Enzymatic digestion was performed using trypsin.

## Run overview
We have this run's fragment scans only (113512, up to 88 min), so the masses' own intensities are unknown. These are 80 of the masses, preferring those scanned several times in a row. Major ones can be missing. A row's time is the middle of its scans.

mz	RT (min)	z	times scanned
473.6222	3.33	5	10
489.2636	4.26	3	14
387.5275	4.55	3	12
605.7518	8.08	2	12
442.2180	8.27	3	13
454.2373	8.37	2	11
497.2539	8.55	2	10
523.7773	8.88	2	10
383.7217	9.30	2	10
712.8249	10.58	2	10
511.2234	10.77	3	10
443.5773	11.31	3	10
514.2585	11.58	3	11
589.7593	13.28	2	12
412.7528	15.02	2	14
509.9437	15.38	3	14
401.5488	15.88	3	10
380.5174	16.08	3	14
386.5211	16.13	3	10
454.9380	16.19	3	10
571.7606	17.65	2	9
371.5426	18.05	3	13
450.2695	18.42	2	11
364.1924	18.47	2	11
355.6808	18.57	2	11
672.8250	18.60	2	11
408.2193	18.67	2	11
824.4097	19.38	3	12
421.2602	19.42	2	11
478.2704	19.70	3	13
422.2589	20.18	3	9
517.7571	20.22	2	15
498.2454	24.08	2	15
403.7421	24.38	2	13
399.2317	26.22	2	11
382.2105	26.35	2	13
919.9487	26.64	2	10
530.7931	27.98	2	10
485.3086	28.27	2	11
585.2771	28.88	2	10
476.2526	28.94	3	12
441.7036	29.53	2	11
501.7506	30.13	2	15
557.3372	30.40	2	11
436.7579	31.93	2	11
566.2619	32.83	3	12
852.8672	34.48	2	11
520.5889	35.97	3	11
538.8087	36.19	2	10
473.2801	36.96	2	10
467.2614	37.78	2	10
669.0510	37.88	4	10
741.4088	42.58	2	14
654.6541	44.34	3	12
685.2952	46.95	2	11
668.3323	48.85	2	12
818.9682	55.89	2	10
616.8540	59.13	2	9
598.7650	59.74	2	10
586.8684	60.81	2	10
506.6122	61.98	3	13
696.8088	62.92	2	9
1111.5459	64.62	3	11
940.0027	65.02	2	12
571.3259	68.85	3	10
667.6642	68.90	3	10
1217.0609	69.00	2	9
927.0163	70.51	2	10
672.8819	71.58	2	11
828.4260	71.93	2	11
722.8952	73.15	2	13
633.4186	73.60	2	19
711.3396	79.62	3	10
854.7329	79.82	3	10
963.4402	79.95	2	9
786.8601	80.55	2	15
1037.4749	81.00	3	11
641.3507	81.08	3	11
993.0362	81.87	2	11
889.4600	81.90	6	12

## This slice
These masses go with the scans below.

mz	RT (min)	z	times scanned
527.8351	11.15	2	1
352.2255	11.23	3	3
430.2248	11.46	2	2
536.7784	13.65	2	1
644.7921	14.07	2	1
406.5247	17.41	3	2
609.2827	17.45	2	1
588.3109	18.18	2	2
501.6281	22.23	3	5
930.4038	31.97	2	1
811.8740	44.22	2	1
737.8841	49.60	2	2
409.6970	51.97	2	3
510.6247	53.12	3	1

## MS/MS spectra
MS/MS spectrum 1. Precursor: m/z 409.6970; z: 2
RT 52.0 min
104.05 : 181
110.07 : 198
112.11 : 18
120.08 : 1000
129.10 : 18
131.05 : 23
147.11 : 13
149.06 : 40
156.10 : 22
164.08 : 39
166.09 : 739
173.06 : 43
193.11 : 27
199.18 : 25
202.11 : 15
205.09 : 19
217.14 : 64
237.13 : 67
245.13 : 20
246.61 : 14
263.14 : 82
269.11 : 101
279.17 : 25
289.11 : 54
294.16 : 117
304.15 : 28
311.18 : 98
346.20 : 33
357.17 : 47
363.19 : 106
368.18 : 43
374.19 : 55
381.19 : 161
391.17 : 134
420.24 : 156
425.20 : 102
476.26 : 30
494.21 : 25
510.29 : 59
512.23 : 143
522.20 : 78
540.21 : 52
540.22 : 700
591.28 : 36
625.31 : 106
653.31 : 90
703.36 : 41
Shortlist:
1. FGFMGLF 0.75
2. another sequence or form 0.25
Peak labels: imm. M 104.05, imm. F 120.08, y1 166.09, b2 205.09, y2 279.17, a5 512.23, b5-H2O 522.20, b5 540.22, a6 625.31, b6 653.31

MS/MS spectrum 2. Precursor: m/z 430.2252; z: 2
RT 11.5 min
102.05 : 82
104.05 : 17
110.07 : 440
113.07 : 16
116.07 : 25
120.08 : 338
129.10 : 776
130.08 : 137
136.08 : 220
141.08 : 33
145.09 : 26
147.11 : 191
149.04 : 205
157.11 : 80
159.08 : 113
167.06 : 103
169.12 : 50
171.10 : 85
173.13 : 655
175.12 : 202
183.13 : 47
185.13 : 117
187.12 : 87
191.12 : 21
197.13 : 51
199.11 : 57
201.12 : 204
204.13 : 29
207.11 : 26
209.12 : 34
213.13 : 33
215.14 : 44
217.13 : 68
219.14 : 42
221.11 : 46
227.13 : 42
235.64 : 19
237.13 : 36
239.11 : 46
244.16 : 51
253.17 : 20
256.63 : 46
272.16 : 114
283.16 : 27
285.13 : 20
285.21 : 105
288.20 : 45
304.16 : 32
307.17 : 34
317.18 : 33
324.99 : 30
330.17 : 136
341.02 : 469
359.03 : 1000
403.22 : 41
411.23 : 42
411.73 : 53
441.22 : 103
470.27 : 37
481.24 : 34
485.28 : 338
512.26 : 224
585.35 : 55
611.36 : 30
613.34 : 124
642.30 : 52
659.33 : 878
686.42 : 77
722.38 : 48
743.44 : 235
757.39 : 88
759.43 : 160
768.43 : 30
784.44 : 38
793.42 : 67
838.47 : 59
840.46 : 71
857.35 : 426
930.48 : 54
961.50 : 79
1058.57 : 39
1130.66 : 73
Shortlist:
1. TVFAHER 0.98
Peak labels: imm. E 102.05, imm. H 110.07, imm. F 120.08, y1-H2O 157.11, a2 173.13, y1 175.12, b2 201.12, y4^2+ 256.63, y2 304.16, y5^2+ 330.17, y3 441.22, y4 512.26, y5-NH3 642.30, y5 659.33

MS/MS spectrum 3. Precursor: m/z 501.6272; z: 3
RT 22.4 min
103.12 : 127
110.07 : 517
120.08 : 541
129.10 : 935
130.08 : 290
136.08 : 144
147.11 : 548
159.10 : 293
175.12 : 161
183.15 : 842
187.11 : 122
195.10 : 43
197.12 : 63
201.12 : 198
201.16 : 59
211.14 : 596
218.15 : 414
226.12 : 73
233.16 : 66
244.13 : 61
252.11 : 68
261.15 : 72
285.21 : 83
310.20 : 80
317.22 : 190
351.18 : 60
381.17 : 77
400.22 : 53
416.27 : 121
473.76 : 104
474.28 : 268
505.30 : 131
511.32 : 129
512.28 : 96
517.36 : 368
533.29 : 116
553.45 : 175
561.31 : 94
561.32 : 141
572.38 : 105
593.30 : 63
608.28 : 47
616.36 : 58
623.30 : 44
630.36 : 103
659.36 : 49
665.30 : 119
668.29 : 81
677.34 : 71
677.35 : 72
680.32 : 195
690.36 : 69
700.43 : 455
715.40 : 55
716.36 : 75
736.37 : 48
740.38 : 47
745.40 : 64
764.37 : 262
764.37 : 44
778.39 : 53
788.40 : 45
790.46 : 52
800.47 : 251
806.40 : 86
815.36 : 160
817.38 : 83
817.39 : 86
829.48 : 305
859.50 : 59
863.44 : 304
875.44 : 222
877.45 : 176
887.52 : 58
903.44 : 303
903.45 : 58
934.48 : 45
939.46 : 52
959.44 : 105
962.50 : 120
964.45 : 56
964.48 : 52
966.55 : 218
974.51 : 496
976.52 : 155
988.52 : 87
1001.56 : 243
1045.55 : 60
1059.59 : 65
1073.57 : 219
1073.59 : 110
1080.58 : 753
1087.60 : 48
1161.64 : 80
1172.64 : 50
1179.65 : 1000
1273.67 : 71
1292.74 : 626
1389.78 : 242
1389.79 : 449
Shortlist:
1. LPLVGGHEGAGVVVAK 0.99
Peak labels: imm. H 110.07, y1-H2O 129.10, y1 147.11, a2 183.15, y2-NH3 201.12, b2 211.14, y2 218.15, internal GGH 252.11, y3 317.22, internal VGGH 351.18, y11^2+ 512.28, internal PLVGGH 561.32, y6 572.38, y8 700.43, y9 829.48, y10 966.55, b11 988.52, y12 1080.58, b12 1087.60, y13-H2O 1161.64, y13 1179.65, y14 1292.74, y15 1389.79

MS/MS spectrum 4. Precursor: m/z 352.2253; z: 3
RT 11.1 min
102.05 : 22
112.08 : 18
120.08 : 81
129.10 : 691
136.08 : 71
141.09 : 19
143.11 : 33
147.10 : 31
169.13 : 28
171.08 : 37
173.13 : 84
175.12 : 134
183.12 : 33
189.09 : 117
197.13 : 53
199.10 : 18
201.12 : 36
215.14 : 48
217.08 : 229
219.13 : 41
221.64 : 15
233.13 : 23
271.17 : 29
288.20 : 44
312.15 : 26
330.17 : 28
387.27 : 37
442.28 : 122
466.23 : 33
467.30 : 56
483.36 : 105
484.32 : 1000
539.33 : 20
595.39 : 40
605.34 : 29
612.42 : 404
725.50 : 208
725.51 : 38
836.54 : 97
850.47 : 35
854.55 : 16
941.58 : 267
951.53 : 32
Shortlist:
1. LSEIKPVIR 0.99
Peak labels: imm. E 102.05, a2 173.13, y1 175.12, internal SE-CO 189.09, b2 201.12, internal SE 217.08, y2-NH3 271.17, y2 288.20, b3-H2O 312.15, b3 330.17, y3 387.27, y4-NH3 467.30, y4 484.32, y5-NH3 595.39, y5 612.42, y6 725.50, y7-H2O 836.54, y7 854.55, y8 941.58

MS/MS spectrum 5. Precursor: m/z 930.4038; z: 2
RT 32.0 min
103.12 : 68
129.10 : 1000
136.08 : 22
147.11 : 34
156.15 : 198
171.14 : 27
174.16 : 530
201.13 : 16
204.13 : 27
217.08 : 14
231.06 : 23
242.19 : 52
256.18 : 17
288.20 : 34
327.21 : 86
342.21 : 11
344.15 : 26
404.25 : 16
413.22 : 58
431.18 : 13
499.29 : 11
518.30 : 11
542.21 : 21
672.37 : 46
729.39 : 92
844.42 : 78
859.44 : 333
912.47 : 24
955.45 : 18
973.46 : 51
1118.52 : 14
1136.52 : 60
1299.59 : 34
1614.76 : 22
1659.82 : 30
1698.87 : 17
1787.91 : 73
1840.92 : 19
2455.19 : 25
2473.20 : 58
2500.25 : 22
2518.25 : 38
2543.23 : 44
Shortlist:
1. DDLSEYYEN[Deamidated]GPGNSLGK with an M+1 precursor 0.90
Peak labels: y1-H2O 129.10, imm. Y 136.08, y1 147.11, y2 204.13, b2 231.06, b3 344.15, y4 404.25, b4 431.18, y5 518.30, b5-H2O 542.21, y7 672.37, y8 729.39, y9 844.42, y10-H2O 955.45, y10 973.46, y11-H2O 1118.52, y11 1136.52, y12 1299.59

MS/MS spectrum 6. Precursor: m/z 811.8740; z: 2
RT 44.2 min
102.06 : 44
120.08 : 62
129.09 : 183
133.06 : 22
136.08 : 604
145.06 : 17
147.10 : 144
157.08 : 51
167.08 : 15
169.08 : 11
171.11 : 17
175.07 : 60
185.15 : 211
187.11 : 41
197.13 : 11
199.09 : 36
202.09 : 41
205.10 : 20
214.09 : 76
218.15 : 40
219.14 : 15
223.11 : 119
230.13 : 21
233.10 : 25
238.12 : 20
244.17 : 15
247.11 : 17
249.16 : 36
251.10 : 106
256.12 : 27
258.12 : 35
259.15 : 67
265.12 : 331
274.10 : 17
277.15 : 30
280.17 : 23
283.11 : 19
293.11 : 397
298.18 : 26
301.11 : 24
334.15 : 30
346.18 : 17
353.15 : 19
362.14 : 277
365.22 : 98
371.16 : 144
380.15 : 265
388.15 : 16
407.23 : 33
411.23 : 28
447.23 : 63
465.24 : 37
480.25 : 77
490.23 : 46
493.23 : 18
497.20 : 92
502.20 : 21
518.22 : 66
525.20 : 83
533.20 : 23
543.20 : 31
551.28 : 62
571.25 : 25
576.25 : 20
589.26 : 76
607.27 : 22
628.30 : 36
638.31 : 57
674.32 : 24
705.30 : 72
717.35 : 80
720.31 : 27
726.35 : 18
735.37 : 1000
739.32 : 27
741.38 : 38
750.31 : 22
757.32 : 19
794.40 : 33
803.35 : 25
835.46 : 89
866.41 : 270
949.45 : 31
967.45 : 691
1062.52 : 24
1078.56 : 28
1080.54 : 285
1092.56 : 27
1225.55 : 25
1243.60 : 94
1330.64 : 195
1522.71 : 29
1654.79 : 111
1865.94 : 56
Shortlist:
1. YESYITMPSADFAK 0.99
Peak labels: imm. E 102.06, imm. F 120.08, imm. Y 136.08, y2 218.15, internal SY-CO 223.11, internal YI-CO 249.16, internal SY 251.10, a2 265.12, internal SAD 274.10, internal YI 277.15, b2 293.11, b3-H2O 362.14, y3 365.22, internal PSAD 371.16, b3 380.15, y4 480.25, internal ESYI 493.23, internal PSADF 518.22, b4-H2O 525.20, b4 543.20, y5 551.28, internal PSADFA 589.26, y6 638.31, y7-H2O 717.35, y7 735.37, b6-H2O 739.32, parent-NH3^2+ 803.35, y8 866.41, y9-H2O 949.45, y9 967.45, y10-H2O 1062.52, y10 1080.54, y11 1243.60, y12 1330.64

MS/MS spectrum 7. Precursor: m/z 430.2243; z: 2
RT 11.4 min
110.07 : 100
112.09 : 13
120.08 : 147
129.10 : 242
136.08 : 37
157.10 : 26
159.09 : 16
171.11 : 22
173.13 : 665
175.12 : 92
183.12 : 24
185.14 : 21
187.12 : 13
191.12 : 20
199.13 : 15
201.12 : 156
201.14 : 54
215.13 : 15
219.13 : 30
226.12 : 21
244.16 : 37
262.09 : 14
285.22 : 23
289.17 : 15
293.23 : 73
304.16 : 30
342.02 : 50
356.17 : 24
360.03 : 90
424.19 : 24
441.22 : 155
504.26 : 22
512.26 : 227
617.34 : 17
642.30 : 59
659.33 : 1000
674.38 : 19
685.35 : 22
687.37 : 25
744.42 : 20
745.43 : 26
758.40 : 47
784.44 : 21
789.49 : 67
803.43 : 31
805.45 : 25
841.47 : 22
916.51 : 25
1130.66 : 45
Same precursor as scan 2 and at about the same time. Recurring here: that scan's b2, y1, y2, y3, y4 and y5.
Shortlist:
1. TVFAHER 0.99
Peak labels: imm. H 110.07, imm. F 120.08, a2 173.13, y1 175.12, b2 201.12, y2 304.16, internal FAH 356.17, y3-NH3 424.19, y3 441.22, y4 512.26, y5-NH3 642.30, y5 659.33, y6 758.40

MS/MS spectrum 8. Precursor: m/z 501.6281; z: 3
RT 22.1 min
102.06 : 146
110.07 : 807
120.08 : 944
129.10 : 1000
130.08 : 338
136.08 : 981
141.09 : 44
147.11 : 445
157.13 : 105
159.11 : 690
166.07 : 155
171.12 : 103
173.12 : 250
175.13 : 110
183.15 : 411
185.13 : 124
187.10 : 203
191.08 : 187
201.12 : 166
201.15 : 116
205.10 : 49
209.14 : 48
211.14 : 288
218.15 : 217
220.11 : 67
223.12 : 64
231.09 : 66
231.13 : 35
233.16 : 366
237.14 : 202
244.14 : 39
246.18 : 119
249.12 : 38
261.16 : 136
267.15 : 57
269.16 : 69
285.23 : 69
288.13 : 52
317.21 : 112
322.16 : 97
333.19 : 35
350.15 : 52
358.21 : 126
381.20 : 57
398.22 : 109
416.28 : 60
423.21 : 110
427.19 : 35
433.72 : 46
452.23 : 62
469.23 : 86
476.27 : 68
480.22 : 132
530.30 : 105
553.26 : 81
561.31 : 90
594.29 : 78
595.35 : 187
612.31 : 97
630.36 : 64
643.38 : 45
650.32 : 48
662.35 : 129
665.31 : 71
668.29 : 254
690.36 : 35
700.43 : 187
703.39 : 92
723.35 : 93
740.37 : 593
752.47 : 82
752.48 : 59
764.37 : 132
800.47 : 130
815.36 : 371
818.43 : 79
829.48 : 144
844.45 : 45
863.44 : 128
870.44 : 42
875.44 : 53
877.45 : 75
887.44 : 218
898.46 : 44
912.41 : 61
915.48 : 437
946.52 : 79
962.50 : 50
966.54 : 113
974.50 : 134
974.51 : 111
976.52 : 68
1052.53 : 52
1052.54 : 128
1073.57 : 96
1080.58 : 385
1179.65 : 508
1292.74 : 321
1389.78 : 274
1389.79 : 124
The same precursor as scan 3 and at about the same time. Shared peaks include that scan's y3, y8, y9, y10, y12, y13, y14 and y15.
Shortlist:
1. LPLVGGHEGAGVVVAK 0.99
Peak labels: imm. E 102.06, imm. H 110.07, y1 147.11, a2 183.15, b2 211.14, y2 218.15, y3 317.21, y8 700.43, y9 829.48, y10 966.54, y12 1080.58, y13 1179.65, y14 1292.74, y15 1389.78

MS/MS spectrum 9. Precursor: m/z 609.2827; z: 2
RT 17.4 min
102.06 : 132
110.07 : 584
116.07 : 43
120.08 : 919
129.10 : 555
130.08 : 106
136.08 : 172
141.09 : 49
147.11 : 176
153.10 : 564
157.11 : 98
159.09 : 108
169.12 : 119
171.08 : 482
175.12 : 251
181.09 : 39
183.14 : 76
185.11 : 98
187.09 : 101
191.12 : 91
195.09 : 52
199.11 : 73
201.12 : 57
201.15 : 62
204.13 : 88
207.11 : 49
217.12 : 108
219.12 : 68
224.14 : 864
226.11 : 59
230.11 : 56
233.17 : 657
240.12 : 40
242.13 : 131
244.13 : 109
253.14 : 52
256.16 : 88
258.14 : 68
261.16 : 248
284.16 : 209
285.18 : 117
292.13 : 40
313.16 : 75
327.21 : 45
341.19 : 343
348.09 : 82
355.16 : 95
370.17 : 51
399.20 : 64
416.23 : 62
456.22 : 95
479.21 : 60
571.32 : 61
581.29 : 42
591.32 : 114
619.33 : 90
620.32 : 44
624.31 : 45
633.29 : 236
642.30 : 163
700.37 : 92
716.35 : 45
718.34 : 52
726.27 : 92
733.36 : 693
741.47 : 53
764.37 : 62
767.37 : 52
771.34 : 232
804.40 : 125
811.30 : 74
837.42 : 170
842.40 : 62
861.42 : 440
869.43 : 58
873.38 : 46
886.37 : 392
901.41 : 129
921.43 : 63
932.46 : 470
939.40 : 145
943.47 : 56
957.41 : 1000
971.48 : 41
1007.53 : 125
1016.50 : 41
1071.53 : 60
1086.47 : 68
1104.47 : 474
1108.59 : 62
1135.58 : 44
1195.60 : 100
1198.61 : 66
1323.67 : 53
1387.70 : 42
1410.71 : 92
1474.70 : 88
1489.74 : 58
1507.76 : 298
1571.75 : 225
Shortlist:
1. IFADEWDHGK 0.99
Peak labels: imm. E 102.06, imm. H 110.07, imm. F 120.08, imm. W 159.09, y2 204.13, a2 233.17, b2 261.16, y3 341.19, y4 456.22, y8^2+ 479.21, y5 642.30, y6 771.34, y7 886.37, y8-H2O 939.40, y8 957.41, y9-H2O 1086.47, y9 1104.47

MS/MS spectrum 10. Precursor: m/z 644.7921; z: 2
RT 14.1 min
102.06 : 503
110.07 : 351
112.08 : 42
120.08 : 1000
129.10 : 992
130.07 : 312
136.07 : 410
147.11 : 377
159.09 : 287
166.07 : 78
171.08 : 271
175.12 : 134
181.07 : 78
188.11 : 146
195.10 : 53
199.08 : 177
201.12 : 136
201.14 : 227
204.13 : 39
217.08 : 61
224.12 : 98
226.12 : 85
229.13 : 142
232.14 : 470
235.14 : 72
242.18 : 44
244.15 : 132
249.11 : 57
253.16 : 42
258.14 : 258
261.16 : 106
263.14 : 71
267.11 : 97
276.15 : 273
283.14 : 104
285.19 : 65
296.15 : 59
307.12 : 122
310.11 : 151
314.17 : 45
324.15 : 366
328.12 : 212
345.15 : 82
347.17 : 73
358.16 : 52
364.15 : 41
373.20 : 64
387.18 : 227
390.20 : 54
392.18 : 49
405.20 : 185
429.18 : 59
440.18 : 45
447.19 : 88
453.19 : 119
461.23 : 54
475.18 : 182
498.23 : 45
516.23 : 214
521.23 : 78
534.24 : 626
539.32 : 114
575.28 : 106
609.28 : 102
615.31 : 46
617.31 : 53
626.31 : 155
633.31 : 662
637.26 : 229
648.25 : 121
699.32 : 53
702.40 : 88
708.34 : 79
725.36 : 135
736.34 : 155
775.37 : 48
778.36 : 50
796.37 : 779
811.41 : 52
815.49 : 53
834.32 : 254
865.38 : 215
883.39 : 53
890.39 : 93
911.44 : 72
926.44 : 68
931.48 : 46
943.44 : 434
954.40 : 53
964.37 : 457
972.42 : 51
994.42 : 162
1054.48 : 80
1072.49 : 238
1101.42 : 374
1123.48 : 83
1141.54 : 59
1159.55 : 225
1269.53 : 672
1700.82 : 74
Shortlist:
1. QSEFYVEEEK with an M+1 precursor 0.99
Peak labels: imm. E 102.06, imm. F 120.08, imm. Y 136.07, y1 147.11, y2-H2O 258.14, y2 276.15, b3-NH3 328.12, internal VEE 358.16, internal SEF 364.15, y3-H2O 387.18, internal YVE 392.18, y3 405.20, internal EFY 440.18, b4-NH3 475.18, y4-H2O 516.23, internal YVEE 521.23, y4 534.24, y5-H2O 615.31, y5 633.31, b5-H2O 637.26, b6-H2O 736.34, y6-H2O 778.36, y6 796.37, b7-H2O 865.38, b7 883.39, y7 943.44, b8-H2O 994.42, y8-H2O 1054.48, y8 1072.49, b9-H2O 1123.48

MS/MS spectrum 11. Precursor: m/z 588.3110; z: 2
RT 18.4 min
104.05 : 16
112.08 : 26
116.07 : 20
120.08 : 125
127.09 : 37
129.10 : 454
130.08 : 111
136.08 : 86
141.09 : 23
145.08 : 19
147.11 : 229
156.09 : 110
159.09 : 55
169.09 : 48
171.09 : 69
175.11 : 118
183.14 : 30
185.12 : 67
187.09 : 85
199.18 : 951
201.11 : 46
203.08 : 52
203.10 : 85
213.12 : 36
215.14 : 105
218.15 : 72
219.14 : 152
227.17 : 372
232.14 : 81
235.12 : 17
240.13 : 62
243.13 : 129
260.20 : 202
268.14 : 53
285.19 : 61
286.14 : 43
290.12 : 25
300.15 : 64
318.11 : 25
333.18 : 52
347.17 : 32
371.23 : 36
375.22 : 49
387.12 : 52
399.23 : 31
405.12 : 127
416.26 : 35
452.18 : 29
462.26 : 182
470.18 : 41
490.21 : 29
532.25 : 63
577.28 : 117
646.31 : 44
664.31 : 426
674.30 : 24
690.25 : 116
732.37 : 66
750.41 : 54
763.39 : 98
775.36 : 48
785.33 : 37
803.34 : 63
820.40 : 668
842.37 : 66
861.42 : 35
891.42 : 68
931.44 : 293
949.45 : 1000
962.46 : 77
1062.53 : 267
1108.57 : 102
Shortlist:
1. ILEGVSDSDIK 0.99
Peak labels: y1 147.11, internal LE-CO 215.14, internal LE 243.13, y2 260.20, y3 375.22, internal SDSD 405.12, y4 462.26, y5 577.28, y6-H2O 646.31, y6 664.31, y7 763.39, y8 820.40, y9-H2O 931.44, y9 949.45, y10 1062.53

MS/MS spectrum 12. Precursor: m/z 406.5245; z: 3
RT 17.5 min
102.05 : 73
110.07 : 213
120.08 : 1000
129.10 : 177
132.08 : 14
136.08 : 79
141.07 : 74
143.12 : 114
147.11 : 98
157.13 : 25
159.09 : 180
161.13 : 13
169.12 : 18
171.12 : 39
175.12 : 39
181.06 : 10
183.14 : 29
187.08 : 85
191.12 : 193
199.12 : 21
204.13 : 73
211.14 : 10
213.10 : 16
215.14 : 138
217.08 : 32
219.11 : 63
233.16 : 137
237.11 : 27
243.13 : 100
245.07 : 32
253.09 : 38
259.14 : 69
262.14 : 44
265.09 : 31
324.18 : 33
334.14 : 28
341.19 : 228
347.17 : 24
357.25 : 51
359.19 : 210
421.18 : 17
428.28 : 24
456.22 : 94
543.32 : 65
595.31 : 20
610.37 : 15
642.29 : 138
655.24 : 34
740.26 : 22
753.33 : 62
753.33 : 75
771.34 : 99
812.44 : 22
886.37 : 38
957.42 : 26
Same neutral mass as scan 9, in a different charge state and at about the same time. Shared peaks include scan 9's y2, y3, y4, y5, y6, y7 and y8.
Shortlist:
1. IFADEWDHGK 0.99
Peak labels: imm. E 102.05, imm. H 110.07, imm. F 120.08, y1 147.11, internal FA-CO 191.12, y2 204.13, internal FA 219.11, a2 233.16, internal DE 245.07, internal DH 253.09, internal FAD 334.14, y3 341.19, y4 456.22, y5 642.29, y6-H2O 753.33, y6 771.34, y7 886.37, y8 957.42

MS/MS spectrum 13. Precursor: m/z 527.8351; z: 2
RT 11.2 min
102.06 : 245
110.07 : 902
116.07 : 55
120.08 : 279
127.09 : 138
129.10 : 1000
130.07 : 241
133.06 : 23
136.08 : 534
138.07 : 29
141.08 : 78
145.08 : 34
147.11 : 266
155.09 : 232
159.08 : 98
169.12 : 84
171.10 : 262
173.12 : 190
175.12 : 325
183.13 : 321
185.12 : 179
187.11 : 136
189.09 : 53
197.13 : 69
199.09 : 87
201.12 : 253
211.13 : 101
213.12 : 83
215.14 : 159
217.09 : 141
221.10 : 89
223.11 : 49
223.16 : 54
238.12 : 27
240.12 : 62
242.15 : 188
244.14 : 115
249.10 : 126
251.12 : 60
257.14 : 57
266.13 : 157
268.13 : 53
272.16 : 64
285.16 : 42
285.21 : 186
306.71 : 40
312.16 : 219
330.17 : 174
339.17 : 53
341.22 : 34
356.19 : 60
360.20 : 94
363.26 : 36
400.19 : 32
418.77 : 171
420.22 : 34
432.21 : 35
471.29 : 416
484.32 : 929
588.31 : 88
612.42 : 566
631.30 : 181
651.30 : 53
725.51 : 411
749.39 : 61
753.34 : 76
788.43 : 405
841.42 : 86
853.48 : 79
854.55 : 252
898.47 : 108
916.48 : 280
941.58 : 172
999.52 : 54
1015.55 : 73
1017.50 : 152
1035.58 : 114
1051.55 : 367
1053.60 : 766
Same neutral mass as scan 4, at another charge and at about the same time. Shared peaks include that scan's b2, b3, y1, y4, y5, y6, y7 and y8.
Shortlist:
1. LSEIKPVIR 0.99
Peak labels: imm. E 102.06, y1 175.12, b2 201.12, y5^2+ 306.71, b3-H2O 312.16, b3 330.17, y6^2+ 363.26, y7-H2O^2+ 418.77, y8^2+ 471.29, y4 484.32, y5 612.42, y6 725.51, y7 854.55, y8 941.58

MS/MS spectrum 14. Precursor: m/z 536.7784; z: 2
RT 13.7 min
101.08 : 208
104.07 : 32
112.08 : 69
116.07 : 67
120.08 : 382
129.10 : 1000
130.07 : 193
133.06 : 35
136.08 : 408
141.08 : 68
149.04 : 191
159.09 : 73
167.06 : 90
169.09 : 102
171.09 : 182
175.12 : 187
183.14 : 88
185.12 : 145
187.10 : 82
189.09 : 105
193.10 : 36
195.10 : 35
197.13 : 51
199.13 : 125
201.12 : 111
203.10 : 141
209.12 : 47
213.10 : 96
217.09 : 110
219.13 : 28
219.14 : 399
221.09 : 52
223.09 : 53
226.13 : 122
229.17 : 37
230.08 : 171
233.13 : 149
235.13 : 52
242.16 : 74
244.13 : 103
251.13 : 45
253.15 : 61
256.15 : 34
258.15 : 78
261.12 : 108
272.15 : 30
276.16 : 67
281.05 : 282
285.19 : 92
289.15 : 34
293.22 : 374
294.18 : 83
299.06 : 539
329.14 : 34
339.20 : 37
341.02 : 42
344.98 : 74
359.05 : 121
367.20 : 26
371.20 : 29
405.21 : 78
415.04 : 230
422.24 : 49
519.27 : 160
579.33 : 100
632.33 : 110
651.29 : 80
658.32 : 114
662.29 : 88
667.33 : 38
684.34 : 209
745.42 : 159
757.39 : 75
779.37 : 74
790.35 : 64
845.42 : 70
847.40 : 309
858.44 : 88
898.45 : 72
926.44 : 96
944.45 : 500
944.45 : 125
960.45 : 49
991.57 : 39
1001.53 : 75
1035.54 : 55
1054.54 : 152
Shortlist:
1. KPYFDQFK 0.99
Peak labels: imm. F 120.08, imm. Y 136.08, y2 294.18, b3-H2O 371.20, y3-NH3 405.21, y3 422.24, y5 684.34, b6 779.37, y6 847.40, a7 898.45, b7 926.44, y7 944.45

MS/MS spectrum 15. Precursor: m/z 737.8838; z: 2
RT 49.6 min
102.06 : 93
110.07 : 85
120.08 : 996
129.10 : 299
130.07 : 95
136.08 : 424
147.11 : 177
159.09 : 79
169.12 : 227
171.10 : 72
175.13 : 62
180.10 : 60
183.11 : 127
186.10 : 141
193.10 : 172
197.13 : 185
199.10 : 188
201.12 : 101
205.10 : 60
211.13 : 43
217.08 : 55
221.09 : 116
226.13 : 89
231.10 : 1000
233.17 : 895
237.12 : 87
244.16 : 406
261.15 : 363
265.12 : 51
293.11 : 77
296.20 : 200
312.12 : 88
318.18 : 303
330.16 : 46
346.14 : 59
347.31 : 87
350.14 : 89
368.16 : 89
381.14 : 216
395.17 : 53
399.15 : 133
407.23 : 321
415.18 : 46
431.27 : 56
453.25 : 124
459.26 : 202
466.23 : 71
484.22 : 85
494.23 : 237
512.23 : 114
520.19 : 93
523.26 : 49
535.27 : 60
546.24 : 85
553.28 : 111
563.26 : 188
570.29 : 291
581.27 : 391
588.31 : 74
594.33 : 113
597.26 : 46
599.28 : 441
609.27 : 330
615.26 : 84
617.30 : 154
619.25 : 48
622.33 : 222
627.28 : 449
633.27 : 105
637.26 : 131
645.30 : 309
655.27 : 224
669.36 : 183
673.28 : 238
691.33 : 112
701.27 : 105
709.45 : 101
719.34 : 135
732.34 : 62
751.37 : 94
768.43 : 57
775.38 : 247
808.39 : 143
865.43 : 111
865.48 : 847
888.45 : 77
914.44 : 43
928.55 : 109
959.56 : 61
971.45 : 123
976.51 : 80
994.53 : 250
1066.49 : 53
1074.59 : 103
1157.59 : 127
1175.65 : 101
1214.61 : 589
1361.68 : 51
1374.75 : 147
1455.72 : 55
Shortlist:
1. LFGYEPVVYYPK 0.99
Peak labels: imm. F 120.08, imm. Y 136.08, a2 233.17, internal PVV 296.20, b3 318.18, internal GYE 350.14, internal FGY 368.16, y3 407.23, internal PVVY 459.26, internal VYYP 523.26, y4 570.29, internal PVVYY 622.33, y5 669.36, y6 768.43, y7 865.48, y8-H2O 976.51, y8 994.53, y9 1157.59, y10 1214.61, y11 1361.68

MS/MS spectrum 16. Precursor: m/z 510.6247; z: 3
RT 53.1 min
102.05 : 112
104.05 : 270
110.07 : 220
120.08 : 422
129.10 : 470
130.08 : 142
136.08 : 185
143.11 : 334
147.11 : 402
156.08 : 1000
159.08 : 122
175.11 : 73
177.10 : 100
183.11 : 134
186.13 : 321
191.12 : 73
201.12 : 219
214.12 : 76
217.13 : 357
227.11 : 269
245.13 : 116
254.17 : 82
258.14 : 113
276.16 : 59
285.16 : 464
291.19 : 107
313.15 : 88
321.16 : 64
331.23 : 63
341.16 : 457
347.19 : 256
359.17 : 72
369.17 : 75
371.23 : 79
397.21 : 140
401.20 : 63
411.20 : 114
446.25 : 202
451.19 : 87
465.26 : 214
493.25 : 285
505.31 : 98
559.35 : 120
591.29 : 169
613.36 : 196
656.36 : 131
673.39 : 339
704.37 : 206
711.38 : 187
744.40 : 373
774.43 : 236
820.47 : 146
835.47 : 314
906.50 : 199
Shortlist:
1. KELIEMLNLVAEK 0.99
Peak labels: imm. E 102.05, imm. M 104.05, y1-H2O 129.10, b2 258.14, y2 276.16, y3 347.19, b3 371.23, y4 446.25, y5 559.35, b5 613.36, y6-NH3 656.36, y6 673.39, b6 744.40

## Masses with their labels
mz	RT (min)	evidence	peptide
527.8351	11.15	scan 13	LSEIKPVIR
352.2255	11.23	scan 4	LSEIKPVIR
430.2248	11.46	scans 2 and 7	TVFAHER
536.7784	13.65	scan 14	KPYFDQFK
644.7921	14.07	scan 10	QSEFYVEEEK with an M+1 precursor
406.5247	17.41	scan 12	IFADEWDHGK
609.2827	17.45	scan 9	IFADEWDHGK
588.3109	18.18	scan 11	ILEGVSDSDIK
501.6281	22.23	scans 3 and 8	LPLVGGHEGAGVVVAK
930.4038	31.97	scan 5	DDLSEYYEN[Deamidated]GPGNSLGK with an M+1 precursor
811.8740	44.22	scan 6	YESYITMPSADFAK
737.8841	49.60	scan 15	LFGYEPVVYYPK
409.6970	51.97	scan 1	FGFMGLF (uncertain)
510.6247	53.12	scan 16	KELIEMLNLVAEK